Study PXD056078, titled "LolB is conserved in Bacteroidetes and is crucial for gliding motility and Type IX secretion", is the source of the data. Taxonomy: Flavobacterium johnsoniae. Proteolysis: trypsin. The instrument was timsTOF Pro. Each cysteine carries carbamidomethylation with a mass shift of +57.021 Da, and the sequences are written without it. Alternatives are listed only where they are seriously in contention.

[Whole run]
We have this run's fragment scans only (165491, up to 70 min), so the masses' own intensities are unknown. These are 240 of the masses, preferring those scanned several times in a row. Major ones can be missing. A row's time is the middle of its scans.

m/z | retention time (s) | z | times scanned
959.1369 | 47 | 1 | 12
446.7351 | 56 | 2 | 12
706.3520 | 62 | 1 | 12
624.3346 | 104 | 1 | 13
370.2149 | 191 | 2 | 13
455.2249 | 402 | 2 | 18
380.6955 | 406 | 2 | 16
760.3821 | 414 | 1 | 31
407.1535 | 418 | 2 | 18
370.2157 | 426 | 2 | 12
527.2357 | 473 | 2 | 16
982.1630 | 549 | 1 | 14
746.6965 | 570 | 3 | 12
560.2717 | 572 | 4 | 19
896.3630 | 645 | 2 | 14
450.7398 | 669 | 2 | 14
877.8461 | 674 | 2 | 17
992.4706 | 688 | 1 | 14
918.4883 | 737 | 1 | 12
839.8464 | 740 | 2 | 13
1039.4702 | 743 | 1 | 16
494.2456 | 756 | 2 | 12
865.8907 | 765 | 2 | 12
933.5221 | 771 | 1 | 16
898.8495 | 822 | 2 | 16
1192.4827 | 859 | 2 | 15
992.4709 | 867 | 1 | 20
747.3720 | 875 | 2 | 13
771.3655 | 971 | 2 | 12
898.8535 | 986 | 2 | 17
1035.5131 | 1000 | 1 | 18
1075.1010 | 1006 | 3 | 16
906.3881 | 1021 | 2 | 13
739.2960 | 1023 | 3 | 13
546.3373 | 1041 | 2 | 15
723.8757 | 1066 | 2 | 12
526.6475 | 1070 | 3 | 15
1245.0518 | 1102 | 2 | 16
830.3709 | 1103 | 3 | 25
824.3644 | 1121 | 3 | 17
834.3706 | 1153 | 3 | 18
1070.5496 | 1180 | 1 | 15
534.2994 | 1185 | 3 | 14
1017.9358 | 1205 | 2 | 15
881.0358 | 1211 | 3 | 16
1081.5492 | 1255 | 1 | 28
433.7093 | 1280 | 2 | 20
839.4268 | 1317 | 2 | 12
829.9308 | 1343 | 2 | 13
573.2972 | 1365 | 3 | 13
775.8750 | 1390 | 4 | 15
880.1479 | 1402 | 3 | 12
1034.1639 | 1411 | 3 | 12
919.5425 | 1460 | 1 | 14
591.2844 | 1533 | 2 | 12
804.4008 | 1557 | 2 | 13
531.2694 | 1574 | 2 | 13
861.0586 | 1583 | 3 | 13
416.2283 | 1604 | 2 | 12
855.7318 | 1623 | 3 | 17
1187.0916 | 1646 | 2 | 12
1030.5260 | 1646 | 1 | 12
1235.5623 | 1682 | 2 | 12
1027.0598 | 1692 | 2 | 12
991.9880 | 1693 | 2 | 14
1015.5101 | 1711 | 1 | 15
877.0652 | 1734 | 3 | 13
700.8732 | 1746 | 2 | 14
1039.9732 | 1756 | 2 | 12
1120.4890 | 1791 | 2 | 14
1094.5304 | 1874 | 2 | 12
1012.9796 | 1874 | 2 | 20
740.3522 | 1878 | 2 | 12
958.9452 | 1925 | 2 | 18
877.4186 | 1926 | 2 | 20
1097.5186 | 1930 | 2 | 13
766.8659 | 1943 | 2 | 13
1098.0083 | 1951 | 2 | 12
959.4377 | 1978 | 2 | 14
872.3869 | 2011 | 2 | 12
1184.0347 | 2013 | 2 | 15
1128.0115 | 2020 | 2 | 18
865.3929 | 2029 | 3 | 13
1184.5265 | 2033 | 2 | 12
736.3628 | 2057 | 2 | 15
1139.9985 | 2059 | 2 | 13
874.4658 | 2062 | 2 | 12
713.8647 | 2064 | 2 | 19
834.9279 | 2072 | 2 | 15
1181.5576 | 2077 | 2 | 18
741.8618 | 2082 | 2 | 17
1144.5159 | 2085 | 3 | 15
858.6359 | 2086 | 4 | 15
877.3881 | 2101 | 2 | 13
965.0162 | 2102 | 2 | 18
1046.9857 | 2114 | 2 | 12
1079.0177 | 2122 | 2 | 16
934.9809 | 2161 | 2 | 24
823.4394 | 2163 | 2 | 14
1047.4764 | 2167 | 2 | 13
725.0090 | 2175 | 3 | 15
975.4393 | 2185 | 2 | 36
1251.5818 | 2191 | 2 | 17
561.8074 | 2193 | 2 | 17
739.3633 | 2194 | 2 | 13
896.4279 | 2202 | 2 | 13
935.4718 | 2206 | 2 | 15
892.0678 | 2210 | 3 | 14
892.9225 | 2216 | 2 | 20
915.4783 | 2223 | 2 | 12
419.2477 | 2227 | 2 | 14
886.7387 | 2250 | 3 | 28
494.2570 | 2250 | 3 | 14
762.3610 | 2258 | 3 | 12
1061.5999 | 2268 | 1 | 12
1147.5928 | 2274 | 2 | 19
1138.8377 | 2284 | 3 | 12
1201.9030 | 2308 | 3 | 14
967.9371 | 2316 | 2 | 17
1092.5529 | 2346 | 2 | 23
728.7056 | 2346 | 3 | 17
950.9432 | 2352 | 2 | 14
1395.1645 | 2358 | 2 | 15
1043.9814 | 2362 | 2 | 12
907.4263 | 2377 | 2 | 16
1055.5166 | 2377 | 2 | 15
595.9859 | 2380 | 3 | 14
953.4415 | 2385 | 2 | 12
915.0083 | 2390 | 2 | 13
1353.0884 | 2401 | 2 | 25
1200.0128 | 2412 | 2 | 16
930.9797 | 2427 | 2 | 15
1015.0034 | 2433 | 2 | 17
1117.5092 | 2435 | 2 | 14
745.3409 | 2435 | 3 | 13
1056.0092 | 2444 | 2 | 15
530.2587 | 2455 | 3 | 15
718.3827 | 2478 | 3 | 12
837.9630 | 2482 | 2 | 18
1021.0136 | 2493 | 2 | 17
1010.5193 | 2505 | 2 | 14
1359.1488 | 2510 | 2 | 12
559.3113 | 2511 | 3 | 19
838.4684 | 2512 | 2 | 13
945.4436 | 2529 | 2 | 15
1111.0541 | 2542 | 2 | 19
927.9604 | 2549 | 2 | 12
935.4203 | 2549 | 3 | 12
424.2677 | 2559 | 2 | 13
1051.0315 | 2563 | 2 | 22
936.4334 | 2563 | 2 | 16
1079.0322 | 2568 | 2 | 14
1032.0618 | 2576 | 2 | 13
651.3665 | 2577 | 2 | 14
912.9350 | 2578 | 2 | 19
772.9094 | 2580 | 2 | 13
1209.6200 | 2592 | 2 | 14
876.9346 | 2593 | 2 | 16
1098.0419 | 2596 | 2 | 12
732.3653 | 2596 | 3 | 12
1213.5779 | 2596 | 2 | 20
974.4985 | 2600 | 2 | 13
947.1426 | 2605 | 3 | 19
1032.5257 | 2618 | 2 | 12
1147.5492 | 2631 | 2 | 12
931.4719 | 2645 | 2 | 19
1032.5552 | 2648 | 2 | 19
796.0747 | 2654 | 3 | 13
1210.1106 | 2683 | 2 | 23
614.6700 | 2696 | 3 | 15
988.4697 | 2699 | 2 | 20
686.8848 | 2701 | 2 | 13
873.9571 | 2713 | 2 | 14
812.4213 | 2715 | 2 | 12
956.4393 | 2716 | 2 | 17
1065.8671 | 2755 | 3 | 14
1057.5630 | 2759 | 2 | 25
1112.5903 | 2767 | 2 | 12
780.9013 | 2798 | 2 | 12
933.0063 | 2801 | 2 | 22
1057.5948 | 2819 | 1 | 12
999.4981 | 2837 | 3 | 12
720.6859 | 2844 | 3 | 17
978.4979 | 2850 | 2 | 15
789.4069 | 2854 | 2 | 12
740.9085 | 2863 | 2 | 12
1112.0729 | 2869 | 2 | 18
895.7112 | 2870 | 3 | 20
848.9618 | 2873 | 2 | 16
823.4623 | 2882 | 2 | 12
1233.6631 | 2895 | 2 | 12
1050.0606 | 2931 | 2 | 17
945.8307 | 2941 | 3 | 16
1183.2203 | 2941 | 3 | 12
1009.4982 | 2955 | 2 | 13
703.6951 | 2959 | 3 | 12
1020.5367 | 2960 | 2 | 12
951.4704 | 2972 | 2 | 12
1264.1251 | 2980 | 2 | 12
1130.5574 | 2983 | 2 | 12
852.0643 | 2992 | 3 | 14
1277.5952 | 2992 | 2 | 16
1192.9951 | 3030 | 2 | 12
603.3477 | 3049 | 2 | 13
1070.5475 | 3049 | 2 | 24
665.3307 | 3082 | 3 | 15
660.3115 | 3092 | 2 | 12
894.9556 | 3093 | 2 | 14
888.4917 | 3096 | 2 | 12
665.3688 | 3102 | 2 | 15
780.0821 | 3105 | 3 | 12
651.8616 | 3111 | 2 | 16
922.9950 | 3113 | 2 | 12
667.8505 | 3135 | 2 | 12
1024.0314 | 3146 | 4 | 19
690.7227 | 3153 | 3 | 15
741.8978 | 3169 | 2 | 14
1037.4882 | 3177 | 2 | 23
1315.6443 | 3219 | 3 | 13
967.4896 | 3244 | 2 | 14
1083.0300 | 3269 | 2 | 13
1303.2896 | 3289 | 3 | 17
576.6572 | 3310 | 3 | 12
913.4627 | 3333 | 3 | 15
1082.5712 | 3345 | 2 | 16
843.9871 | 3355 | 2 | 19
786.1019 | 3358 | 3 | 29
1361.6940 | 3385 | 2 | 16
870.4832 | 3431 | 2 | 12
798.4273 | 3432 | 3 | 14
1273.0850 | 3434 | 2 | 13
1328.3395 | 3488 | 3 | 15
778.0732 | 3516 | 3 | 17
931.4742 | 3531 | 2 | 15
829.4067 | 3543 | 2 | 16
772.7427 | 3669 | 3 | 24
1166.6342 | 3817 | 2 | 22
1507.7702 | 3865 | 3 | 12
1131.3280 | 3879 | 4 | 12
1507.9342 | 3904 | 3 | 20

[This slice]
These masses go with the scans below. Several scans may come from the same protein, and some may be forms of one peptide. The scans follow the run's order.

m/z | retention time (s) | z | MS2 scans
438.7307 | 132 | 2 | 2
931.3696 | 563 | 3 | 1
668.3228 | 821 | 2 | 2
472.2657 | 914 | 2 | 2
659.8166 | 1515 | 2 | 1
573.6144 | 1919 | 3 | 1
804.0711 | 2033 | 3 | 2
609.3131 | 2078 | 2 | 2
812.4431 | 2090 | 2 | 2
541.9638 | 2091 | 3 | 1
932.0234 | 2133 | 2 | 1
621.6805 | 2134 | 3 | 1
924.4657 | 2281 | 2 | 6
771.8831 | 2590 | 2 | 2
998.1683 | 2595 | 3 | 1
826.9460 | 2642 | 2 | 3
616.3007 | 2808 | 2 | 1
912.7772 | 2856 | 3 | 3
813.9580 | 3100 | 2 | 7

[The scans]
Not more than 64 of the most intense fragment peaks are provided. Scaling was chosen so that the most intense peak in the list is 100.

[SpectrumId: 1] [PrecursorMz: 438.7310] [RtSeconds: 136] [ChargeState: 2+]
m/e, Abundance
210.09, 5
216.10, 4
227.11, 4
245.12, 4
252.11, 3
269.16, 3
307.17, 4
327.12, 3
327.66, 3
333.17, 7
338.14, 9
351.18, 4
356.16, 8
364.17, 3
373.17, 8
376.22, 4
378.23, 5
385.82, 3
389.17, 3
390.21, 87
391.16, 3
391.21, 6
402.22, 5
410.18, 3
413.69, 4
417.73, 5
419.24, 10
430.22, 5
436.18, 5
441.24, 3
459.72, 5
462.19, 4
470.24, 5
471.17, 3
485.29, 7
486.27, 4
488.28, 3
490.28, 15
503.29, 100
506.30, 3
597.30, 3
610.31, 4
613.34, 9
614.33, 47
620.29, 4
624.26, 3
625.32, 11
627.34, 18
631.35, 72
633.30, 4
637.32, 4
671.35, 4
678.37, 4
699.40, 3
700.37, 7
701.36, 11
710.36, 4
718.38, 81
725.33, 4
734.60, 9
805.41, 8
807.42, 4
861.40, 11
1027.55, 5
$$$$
Explained peaks: 216.10 (int(SQ)), 307.17 (y5-H2O++), 351.18 (y6-NH3++), 356.16 (b4-H2O), 390.21 (y3), 430.22 (precursor-NH3++), 485.29 (y4-H2O), 486.27 (y4-NH3), 503.29 (y4), 613.34 (y5-H2O), 614.33 (y5-NH3), 631.35 (y5), 700.37 (y6-H2O), 701.36 (y6-NH3), 718.38 (y6)
Peptide call: GTSQISQR
Match probability: 0.95

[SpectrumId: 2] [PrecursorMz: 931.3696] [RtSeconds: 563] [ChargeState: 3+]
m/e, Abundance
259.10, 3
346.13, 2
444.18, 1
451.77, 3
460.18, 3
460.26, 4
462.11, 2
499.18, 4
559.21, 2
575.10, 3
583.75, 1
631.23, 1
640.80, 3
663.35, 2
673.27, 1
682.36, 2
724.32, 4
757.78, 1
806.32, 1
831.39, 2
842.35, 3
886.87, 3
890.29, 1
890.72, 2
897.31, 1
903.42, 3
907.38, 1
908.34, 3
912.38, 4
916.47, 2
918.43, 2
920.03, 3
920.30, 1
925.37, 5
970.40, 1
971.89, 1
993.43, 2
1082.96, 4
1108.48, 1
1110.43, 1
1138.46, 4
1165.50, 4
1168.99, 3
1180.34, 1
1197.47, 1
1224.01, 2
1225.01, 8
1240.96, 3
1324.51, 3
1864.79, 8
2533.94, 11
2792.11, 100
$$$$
Explained peaks: nothing assigned
Peptide call: no peptide assigned

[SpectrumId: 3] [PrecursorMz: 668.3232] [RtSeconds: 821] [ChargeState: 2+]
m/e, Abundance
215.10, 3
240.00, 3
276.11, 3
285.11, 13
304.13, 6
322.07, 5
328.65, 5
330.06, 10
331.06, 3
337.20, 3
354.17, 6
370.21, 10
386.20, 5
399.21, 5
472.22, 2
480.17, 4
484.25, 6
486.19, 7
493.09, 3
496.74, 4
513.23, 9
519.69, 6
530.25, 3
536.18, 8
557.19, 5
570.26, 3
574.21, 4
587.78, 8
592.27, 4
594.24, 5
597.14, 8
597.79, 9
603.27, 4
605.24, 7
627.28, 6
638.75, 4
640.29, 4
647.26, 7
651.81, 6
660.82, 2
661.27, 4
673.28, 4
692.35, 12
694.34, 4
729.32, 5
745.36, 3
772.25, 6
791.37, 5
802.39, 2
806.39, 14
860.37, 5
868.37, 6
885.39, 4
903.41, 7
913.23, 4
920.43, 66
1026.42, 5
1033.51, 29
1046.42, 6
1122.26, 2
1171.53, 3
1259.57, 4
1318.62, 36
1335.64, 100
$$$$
Explained peaks: 513.23 (b6-NH3), 530.25 (b6), 587.78 (y11-NH3++), 627.28 (b7-NH3), 692.35 (y6), 806.39 (y7), 860.37 (b9), 903.41 (y8-NH3), 920.43 (y8), 1033.51 (y9), 1171.53 (b12-H2O), 1335.64 (precursor)
Peptide call: SGGTINNTDEVTK
Match probability: 0.99

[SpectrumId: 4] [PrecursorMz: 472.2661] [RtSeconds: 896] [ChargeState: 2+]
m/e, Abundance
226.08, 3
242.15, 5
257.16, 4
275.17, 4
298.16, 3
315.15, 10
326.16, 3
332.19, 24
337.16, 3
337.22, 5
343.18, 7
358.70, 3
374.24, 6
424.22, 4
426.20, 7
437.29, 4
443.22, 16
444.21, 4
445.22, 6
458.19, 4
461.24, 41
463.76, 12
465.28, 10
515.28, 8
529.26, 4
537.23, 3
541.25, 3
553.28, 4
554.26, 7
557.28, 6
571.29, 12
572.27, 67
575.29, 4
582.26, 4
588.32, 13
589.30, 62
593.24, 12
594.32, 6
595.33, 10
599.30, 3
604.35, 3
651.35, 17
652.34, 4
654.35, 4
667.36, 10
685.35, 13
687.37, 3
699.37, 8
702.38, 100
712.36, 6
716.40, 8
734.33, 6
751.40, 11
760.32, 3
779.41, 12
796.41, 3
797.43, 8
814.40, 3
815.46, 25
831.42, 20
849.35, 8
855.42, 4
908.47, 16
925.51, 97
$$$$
Explained peaks: 242.15 (b2), 257.16 (y2-H2O), 275.17 (y2), 332.19 (y3), 337.22 (b3-H2O), 343.18 (y6-NH3++), 443.22 (y4-H2O), 444.21 (y4-NH3), 461.24 (y4), 465.28 (b4-H2O), 571.29 (y5-H2O), 572.27 (y5-NH3), 589.30 (y5), 594.32 (b5-H2O), 651.35 (b6-H2O), 652.34 (b6-NH3), 685.35 (y6-NH3), 702.38 (y6), 779.41 (b7-H2O), 797.43 (b7), 815.46 (y7)
Peptide call: QLLQEGQK
Match probability: 0.99

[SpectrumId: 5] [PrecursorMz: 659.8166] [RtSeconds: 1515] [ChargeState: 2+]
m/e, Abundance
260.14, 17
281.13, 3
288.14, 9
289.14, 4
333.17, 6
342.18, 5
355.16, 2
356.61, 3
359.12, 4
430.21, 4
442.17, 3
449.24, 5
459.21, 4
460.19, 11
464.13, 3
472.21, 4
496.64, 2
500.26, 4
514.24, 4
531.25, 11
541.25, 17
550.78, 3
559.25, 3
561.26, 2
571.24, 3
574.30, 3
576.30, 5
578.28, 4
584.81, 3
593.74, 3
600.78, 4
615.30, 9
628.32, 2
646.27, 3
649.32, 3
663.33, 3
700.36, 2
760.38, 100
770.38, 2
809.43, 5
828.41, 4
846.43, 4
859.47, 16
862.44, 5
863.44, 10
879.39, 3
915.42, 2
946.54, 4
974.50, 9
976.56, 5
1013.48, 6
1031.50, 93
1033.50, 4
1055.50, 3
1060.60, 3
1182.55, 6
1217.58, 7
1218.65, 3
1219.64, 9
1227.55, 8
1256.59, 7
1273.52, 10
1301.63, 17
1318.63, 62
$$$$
Explained peaks: 260.14 (a2), 288.14 (b2), 442.17 (b4-H2O), 460.19 (b4), 541.25 (b5-H2O), 559.25 (b5), 576.30 (y6), 600.78 (y12-NH3++), 663.33 (y7), 760.38 (y8), 859.47 (y9), 915.42 (b9), 1013.48 (y11-H2O), 1031.50 (y11), 1217.58 (y12), 1318.63 (precursor)
Peptide call: TWGDVPSTAAADK
Match probability: 0.99

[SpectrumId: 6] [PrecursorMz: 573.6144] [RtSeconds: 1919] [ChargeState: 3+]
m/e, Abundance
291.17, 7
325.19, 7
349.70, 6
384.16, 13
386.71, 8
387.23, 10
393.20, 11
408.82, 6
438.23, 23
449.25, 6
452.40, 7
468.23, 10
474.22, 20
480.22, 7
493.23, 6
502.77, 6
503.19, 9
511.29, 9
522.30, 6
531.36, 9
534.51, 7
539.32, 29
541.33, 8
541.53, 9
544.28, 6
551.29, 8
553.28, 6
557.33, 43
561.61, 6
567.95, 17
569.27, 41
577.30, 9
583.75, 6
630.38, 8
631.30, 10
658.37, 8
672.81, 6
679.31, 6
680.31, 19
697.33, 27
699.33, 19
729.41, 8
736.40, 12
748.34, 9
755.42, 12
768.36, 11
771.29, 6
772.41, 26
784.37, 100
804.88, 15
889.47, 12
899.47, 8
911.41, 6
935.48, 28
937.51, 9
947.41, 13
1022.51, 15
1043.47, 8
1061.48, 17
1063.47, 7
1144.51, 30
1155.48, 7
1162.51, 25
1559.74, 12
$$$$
Explained peaks: 386.71 (b8++), 438.23 (y4), 474.22 (y8++), 539.32 (b5-H2O), 557.33 (b5), 567.95 (precursor-NH3+++), 569.27 (y5), 630.38 (a6), 631.30 (y12++), 658.37 (b6), 672.81 (y13-H2O++), 679.31 (y6-H2O), 680.31 (y6-NH3), 697.33 (y6), 772.41 (b8), 784.37 (y7), 935.48 (b9), 947.41 (y8), 1022.51 (b10), 1043.47 (y10-H2O), 1061.48 (y10), 1144.51 (y11-H2O), 1162.51 (y11)
Peptide call: KDITVTGGYSQMFGSK
Match probability: 0.90

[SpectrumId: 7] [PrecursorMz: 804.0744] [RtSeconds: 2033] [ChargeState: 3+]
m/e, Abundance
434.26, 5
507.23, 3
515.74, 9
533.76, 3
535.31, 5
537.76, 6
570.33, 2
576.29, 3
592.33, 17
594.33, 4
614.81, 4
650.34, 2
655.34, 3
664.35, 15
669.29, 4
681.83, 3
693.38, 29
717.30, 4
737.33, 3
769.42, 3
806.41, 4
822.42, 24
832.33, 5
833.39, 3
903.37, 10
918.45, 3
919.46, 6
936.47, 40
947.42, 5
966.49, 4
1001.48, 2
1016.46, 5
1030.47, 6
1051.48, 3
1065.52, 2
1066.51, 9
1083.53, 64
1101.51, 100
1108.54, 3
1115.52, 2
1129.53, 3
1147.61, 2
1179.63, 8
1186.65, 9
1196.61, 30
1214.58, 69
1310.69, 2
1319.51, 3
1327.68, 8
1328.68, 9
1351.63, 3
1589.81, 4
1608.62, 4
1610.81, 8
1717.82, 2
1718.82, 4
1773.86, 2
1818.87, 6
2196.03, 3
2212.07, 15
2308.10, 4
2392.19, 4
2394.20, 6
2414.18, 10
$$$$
Explained peaks: 434.26 (y4), 507.23 (b10-NH3++), 515.74 (b10++), 533.76 (y10-NH3++), 535.31 (y5), 570.33 (b6), 592.33 (y6), 655.34 (b13-H2O++), 664.35 (b13++), 693.38 (y7), 822.42 (y8), 918.45 (y9-H2O), 936.47 (y9), 1030.47 (b10), 1065.52 (y10-H2O), 1066.51 (y10-NH3), 1083.53 (y10), 1101.51 (b11), 1196.61 (y11), 1214.58 (b12), 1327.68 (b13), 1328.68 (b13 isotope), 1717.82 (b16), 1718.82 (b16 isotope), 1818.87 (b17), 2212.07 (y21)
Peptide call: VVGEGKEDTDAIIFNETGTSVTK
Match probability: 0.99

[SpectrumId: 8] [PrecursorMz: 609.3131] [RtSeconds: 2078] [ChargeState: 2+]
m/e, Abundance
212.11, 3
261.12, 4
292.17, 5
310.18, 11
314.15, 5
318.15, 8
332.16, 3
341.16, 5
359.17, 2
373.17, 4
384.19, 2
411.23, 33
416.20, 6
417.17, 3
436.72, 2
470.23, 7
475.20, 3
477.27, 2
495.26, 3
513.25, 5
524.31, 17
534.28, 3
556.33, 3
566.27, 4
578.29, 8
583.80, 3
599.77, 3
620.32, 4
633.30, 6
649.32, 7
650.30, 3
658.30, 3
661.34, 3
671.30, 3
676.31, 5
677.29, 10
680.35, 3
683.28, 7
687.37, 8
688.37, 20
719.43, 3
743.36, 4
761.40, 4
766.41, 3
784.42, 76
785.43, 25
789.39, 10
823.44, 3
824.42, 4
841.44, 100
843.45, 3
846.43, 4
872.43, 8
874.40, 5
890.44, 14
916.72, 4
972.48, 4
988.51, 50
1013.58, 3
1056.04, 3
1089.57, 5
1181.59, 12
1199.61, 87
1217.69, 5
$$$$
Explained peaks: 261.12 (int(PY)), 292.17 (y2-H2O), 310.18 (y2), 318.15 (int(GPY)), 359.17 (b3-H2O), 411.23 (y3), 416.20 (b4-H2O), 417.17 (b4-NH3), 513.25 (b5-H2O), 524.31 (y4), 676.31 (b6-H2O), 677.29 (b6-NH3), 687.37 (y5), 766.41 (y6-H2O), 784.42 (y6), 789.39 (b7-H2O), 823.44 (y7-H2O), 824.42 (y7-NH3), 841.44 (y7), 890.44 (b8-H2O), 988.51 (y8), 1089.57 (y9)
Peptide call: QTFGPYLTYK
Match probability: 0.99

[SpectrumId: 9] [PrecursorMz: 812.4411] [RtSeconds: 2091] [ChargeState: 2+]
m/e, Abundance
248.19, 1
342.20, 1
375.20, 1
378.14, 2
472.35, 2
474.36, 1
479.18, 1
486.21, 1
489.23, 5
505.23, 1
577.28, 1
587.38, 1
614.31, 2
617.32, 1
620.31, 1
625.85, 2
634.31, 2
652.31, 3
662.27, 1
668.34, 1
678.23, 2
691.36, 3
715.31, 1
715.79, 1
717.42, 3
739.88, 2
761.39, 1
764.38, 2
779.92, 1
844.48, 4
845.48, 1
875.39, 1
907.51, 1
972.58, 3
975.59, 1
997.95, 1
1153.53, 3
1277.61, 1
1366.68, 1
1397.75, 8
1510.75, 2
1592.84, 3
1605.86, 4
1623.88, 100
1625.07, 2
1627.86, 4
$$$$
Explained peaks: 375.20 (b3), 472.35 (y4), 587.38 (y5), 652.31 (b5), 844.48 (y7), 972.58 (y8), 1623.88 (precursor)
Peptide call: LNFNYKQEDLIVK
Match probability: 0.90

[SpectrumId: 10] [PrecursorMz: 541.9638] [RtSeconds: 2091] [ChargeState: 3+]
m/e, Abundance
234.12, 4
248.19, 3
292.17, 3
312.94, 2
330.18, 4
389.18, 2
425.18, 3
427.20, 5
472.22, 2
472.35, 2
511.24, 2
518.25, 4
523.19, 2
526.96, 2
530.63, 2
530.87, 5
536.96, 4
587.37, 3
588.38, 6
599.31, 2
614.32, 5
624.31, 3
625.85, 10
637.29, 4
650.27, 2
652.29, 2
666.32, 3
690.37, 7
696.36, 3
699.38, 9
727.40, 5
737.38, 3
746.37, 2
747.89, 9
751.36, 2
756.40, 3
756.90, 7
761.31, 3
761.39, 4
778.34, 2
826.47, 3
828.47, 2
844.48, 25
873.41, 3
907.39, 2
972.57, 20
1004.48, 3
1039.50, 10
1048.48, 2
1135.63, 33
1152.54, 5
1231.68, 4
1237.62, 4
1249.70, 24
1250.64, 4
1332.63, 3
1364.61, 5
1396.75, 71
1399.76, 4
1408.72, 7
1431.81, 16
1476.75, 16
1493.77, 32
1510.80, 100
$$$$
Same neutral mass as scan 9, in a different charge state and at about the same time. Recurring here: that scan's y4, y5, y7 and y8.
Explained peaks: 292.17 (int(YK)), 472.22 (b4-NH3), 472.35 (y4), 587.37 (y5), 624.31 (b10-H2O++), 690.37 (y11-NH3++), 699.38 (y6-NH3), 826.47 (y7-H2O), 844.48 (y7), 972.57 (y8), 1135.63 (y9), 1152.54 (b9), 1231.68 (y10-H2O), 1249.70 (y10), 1396.75 (y11), 1493.77 (y12-NH3), 1510.80 (y12)
Peptide call: LNFNYKQEDLIVK
Match probability: 0.99

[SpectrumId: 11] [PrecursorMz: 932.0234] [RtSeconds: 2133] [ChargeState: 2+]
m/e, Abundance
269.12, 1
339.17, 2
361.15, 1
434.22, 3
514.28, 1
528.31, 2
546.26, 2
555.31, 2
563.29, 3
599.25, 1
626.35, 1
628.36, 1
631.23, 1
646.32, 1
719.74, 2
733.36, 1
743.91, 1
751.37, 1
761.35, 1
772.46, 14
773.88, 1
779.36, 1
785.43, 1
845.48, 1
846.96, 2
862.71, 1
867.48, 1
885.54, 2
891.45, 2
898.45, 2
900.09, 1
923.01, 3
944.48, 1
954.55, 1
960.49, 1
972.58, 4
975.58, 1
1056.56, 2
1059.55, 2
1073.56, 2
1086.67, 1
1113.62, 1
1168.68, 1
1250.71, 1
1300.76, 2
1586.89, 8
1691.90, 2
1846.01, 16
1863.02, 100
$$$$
Explained peaks: 434.22 (y4), 546.26 (b5-NH3), 555.31 (int(PLKTD)), 563.29 (b5), 626.35 (int(PLKTDA)), 761.35 (b7-NH3), 772.46 (y7), 785.43 (y15-NH3++), 885.54 (y8), 891.45 (b8), 923.01 (precursor-H2O++), 954.55 (y9-H2O), 960.49 (b9-H2O), 972.58 (y9), 1073.56 (b10-H2O), 1168.68 (y11-H2O), 1300.76 (y12), 1586.89 (y15), 1863.02 (precursor)
Peptide call: YLTNANTISIPLKTDAK
Match probability: 0.90

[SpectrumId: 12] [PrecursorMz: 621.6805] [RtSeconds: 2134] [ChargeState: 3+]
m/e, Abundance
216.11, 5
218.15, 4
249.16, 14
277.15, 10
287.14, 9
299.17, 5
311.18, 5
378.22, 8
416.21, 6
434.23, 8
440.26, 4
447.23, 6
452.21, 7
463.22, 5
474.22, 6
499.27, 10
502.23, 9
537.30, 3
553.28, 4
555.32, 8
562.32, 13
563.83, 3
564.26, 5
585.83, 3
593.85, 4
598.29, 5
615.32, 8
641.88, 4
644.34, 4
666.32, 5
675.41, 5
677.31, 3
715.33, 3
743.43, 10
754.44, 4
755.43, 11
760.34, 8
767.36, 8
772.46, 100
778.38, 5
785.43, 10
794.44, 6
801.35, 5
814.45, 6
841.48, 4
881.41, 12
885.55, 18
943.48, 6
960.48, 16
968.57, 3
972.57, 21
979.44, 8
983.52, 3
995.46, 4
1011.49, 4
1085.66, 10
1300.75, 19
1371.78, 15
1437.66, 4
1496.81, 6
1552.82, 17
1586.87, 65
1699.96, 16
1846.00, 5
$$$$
Same neutral mass as scan 11, in a different charge state and at about the same time. The peaks in common include scan 11's y4, y7, y8, y9, y12 and y15.
Explained peaks: 218.15 (y2), 249.16 (a2), 277.15 (b2), 287.14 (int(TNA)), 378.22 (y7-NH3++), 416.21 (y4-H2O), 434.23 (y4), 562.32 (y5), 593.85 (y11++), 641.88 (y12-H2O++), 675.41 (y6), 677.31 (b6), 743.43 (y14++), 754.44 (y7-H2O), 755.43 (y7-NH3), 772.46 (y7), 778.38 (b7), 785.43 (y15-NH3++), 814.45 (b15-H2O++), 841.48 (y16-H2O++), 885.55 (y8), 960.48 (b9-H2O), 972.57 (y9), 1085.66 (y10), 1300.75 (y12), 1371.78 (y13), 1586.87 (y15), 1699.96 (y16)
Peptide call: YLTNANTISIPLKTDAK
Match probability: 0.99

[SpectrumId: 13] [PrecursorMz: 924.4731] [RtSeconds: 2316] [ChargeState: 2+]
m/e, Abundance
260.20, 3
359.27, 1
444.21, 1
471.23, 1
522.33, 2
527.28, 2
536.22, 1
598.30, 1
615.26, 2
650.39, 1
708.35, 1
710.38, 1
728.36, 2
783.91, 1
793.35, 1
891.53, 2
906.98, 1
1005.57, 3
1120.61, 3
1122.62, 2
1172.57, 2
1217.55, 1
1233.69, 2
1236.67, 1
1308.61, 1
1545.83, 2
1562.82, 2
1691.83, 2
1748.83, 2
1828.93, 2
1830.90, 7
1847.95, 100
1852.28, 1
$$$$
Explained peaks: 260.20 (y2), 522.33 (y4), 615.26 (b7), 650.39 (y5), 728.36 (b8), 891.53 (y7), 1005.57 (y8), 1120.61 (y9), 1233.69 (y10), 1308.61 (b13-H2O), 1562.82 (y14), 1691.83 (y15), 1847.95 (precursor)
Peptide call: VGEGSGQLDNQLQYVIK
Match probability: 0.99

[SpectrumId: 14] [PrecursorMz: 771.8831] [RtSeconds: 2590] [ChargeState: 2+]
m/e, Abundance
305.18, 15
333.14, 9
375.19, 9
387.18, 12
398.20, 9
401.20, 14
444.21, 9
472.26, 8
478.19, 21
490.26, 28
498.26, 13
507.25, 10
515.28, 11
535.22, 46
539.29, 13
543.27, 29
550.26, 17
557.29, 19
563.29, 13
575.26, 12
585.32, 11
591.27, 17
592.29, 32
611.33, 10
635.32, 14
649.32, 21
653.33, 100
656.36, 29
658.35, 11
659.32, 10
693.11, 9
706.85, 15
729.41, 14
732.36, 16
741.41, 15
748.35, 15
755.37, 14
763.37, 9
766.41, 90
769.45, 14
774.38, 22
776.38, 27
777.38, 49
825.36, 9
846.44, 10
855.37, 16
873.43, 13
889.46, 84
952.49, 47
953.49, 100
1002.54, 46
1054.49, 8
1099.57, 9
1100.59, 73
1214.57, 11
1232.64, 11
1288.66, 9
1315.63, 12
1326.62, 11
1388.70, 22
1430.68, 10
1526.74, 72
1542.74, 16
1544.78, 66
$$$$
Explained peaks: 305.18 (y3), 375.19 (y7-NH3++), 444.21 (b4), 472.26 (y5-H2O), 478.19 (int(DTNF)), 490.26 (y5), 591.27 (b5), 635.32 (y6-H2O), 649.32 (y11-NH3++), 653.33 (y6), 763.37 (precursor-NH3++), 766.41 (y7), 873.43 (b7-NH3), 952.49 (y8), 1099.57 (y9)
Peptide call: IDTNFWLYGQTGK
Match probability: 0.99

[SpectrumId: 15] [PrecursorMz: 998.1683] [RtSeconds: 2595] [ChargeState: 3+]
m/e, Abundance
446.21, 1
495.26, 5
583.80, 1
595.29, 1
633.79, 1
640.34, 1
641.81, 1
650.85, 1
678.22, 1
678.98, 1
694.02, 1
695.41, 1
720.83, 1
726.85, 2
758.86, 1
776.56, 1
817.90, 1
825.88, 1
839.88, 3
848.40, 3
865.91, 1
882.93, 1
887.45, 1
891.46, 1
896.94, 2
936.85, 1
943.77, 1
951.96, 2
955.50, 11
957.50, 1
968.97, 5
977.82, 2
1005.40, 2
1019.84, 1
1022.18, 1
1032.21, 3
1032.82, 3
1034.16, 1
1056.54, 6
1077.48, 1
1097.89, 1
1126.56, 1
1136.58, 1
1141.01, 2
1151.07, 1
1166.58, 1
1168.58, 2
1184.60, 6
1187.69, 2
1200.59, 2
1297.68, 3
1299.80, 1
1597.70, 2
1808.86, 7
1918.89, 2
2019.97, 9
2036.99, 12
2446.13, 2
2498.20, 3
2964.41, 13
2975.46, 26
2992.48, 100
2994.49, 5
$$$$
Explained peaks: 495.26 (y4), 583.80 (y10-H2O++), 640.34 (y11-H2O++), 641.81 (b12++), 839.88 (b16-NH3++), 848.40 (b16++), 955.50 (y8), 968.97 (b18++), 1056.54 (y9), 1077.48 (b10-NH3), 1166.58 (y10-H2O), 1184.60 (y10), 1297.68 (y11), 1808.86 (b17), 2019.97 (b19-H2O), 2498.20 (b23), 2992.48 (precursor)
Peptide call: QKLDFGGAYNSTAENVLQTPYTVANYK
Match probability: 0.60

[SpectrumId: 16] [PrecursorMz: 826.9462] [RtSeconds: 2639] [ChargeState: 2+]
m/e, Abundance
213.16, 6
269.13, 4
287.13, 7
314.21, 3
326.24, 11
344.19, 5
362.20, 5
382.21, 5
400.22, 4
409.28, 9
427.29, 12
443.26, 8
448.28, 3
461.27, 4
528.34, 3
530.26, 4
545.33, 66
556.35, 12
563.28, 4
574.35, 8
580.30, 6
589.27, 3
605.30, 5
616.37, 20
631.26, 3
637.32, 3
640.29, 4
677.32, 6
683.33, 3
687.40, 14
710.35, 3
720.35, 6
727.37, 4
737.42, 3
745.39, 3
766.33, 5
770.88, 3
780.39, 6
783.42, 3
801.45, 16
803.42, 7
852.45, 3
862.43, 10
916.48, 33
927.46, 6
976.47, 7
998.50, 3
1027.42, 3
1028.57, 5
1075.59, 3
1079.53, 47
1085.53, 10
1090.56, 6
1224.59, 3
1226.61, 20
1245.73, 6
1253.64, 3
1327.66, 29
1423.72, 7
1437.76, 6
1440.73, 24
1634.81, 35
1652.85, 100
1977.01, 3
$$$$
Explained peaks: 213.16 (b2), 314.21 (int(VIT)), 326.24 (b3), 362.20 (int(ITF)), 409.28 (b4-H2O), 427.29 (b4), 448.28 (y4), 461.27 (int(VITF)), 545.33 (y5), 556.35 (b5-H2O), 574.35 (b5), 605.30 (y11-NH3++), 616.37 (y6), 687.40 (y7), 737.42 (b6), 801.45 (y8), 852.45 (b7), 916.48 (y9), 1079.53 (y10), 1090.56 (b10-H2O), 1226.61 (y11), 1327.66 (y12), 1423.72 (y13-NH3), 1440.73 (y13)
Peptide call: LVITFYDNAAPTSLK
Match probability: 0.99

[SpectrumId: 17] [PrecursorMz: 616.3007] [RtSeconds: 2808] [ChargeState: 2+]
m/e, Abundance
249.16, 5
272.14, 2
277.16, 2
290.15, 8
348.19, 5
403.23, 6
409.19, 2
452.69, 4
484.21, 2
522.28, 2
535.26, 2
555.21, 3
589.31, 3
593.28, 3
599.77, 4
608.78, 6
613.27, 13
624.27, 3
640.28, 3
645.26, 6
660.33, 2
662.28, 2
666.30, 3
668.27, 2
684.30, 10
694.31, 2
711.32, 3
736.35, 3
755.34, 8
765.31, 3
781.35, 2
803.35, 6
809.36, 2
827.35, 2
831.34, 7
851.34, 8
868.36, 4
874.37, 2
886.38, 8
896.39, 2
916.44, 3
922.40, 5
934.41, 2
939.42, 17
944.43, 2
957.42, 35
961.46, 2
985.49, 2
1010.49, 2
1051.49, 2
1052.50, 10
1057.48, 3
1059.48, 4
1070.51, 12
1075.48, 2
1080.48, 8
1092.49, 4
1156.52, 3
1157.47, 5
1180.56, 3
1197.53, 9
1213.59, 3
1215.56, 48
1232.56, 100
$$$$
Explained peaks: nothing assigned
Peptide call: none found

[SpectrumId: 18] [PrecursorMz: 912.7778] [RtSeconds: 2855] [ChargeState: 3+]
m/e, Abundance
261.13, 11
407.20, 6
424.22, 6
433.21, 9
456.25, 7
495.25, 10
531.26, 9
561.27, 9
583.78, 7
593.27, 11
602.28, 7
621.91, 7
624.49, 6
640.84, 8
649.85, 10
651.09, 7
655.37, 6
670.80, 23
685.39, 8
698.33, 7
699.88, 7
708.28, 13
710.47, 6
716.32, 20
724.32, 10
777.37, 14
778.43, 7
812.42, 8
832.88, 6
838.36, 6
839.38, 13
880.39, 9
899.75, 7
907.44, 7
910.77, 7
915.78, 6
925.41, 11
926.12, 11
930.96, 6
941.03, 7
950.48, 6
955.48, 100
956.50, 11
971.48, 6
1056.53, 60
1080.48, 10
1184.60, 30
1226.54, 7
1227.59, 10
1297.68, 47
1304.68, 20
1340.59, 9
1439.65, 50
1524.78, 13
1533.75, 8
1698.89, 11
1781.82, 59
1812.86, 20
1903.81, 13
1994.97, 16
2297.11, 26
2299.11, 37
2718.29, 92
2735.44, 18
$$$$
Explained peaks: 424.22 (y3), 433.21 (b4), 456.25 (int(ENVL)), 495.25 (y4), 561.27 (b6), 640.84 (y11-NH3++), 724.32 (b7), 925.41 (b9), 955.48 (y8), 1056.53 (y9), 1184.60 (y10), 1226.54 (b12), 1297.68 (y11), 1340.59 (b13), 1439.65 (b14), 1781.82 (b17), 1994.97 (y18-H2O)
Peptide call: LDFGGAYNSTAENVLQTPYTVANYK
Match probability: 0.99

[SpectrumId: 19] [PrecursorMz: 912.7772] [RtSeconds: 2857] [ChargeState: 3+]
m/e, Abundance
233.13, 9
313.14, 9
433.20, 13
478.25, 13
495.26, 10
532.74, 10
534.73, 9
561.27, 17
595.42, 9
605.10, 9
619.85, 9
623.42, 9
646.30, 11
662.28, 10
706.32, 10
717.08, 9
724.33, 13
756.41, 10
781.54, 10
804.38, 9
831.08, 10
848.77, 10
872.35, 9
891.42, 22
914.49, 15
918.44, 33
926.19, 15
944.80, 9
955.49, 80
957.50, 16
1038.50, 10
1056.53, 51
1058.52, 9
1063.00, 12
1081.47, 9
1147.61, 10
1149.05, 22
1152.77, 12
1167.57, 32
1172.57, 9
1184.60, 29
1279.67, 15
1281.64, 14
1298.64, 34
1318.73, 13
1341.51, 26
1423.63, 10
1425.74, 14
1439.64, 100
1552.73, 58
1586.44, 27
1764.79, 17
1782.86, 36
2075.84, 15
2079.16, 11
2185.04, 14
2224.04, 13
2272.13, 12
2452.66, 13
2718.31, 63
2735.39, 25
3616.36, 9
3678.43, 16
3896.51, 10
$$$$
Same precursor as scan 18 and at about the same time. Shared peaks include scan 18's b4, b6, b7, b14, y4, y8, y9 and y10.
Explained peaks: 433.20 (b4), 478.25 (y8++), 495.26 (y4), 561.27 (b6), 706.32 (b7-H2O), 724.33 (b7), 955.49 (y8), 1056.53 (y9), 1167.57 (y10-NH3), 1172.57 (y22-NH3++), 1184.60 (y10), 1279.67 (y11-H2O), 1439.64 (b14), 1552.73 (b15), 1764.79 (b17-NH3), 2224.04 (b21-H2O)
Peptide call: LDFGGAYNSTAENVLQTPYTVANYK
Match probability: 0.90

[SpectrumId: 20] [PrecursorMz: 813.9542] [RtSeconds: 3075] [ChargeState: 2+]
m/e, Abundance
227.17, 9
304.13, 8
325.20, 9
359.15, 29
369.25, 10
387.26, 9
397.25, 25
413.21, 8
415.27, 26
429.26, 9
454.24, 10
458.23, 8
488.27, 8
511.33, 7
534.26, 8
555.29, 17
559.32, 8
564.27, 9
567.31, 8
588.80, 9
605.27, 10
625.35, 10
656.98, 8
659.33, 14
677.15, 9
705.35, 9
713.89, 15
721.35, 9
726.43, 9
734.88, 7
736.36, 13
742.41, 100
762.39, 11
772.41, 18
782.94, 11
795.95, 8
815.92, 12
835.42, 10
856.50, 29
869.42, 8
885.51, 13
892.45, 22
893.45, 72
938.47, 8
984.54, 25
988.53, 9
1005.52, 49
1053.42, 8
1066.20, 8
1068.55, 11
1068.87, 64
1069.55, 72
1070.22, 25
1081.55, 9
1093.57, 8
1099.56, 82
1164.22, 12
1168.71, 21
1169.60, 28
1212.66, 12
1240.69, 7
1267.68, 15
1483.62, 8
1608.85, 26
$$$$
Explained peaks: 387.26 (y3), 397.25 (b4-H2O), 625.35 (b6-H2O), 713.89 (y12++), 742.41 (y6), 772.41 (b7), 885.51 (b8), 984.54 (y8), 1081.55 (y9-H2O), 1093.57 (b10-H2O), 1099.56 (y9), 1212.66 (y10)
Peptide call: VTTILDELPEEVIR
Match probability: 0.99

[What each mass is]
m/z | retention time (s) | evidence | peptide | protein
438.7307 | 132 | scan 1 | GTSQISQR | Alginate export (A0A1M5ILD4)
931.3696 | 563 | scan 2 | not assigned | -
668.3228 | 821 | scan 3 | SGGTINNTDEVTK | Hydrophobic/amphiphilic exporter-1, HAE1 family (A0A1M5MXF5)
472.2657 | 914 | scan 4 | QLLQEGQK | Alginate export (A0A1M5ILD4)
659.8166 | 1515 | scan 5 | TWGDVPSTAAADK | Alginate export (A0A1M5ILD4)
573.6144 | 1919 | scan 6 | KDITVTGGYSQMFGSK | Alginate export (A0A1M5ILD4)
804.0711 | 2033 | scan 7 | VVGEGKEDTDAIIFNETGTSVTK | Lipoprotein (A0A1M5P7G3)
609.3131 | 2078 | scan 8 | QTFGPYLTYK | Alginate export (A0A1M5ILD4)
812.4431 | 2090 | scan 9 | LNFNYKQEDLIVK | Alginate export (A0A1M5ILD4)
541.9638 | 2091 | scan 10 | LNFNYKQEDLIVK | Alginate export (A0A1M5ILD4)
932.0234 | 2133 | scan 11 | YLTNANTISIPLKTDAK | Lipoprotein (A0A1M5P7G3)
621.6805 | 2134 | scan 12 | YLTNANTISIPLKTDAK | Lipoprotein (A0A1M5P7G3)
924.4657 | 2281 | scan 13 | VGEGSGQLDNQLQYVIK | Hydrophobic/amphiphilic exporter-1, HAE1 family (A0A1M5MXF5)
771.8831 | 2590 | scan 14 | IDTNFWLYGQTGK | Alginate export (A0A1M5ILD4)
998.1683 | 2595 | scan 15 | QKLDFGGAYNSTAENVLQTPYTVANYK (uncertain) | Alginate export (A0A1M5ILD4), if the peptide is right
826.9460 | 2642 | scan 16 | LVITFYDNAAPTSLK | Lipoprotein (A0A1M5P7G3)
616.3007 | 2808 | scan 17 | not assigned | -
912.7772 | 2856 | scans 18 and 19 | LDFGGAYNSTAENVLQTPYTVANYK | Alginate export (A0A1M5ILD4)
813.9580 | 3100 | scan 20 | VTTILDELPEEVIR | Hydrophobic/amphiphilic exporter-1, HAE1 family (A0A1M5MXF5)

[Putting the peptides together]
- Scans 1, 4, 5, 6, 8, 9, 10, 14, 18 and 19: 8 peptides of Alginate export (SAMN05444388_102158, A0A1M5ILD4). These scans cover residues 41-56, 59-71, 79-91, 152-176, 217-226, 230-242 and 372-387 of its 419 residues. Scan 15 may belong here too.
- Scans 3, 13 and 20: 3 peptides of Hydrophobic/amphiphilic exporter-1, HAE1 family (SAMN05444388_104347, A0A1M5MXF5). These scans cover residues 111-124, 220-236 and 688-700 of its 1038 residues.
- Scans 7, 11, 12 and 16: 3 peptides of Lipoprotein (SAMN05444388_105245, A0A1M5P7G3). These scans cover residues 34-48 and 55-94 of its 182 residues.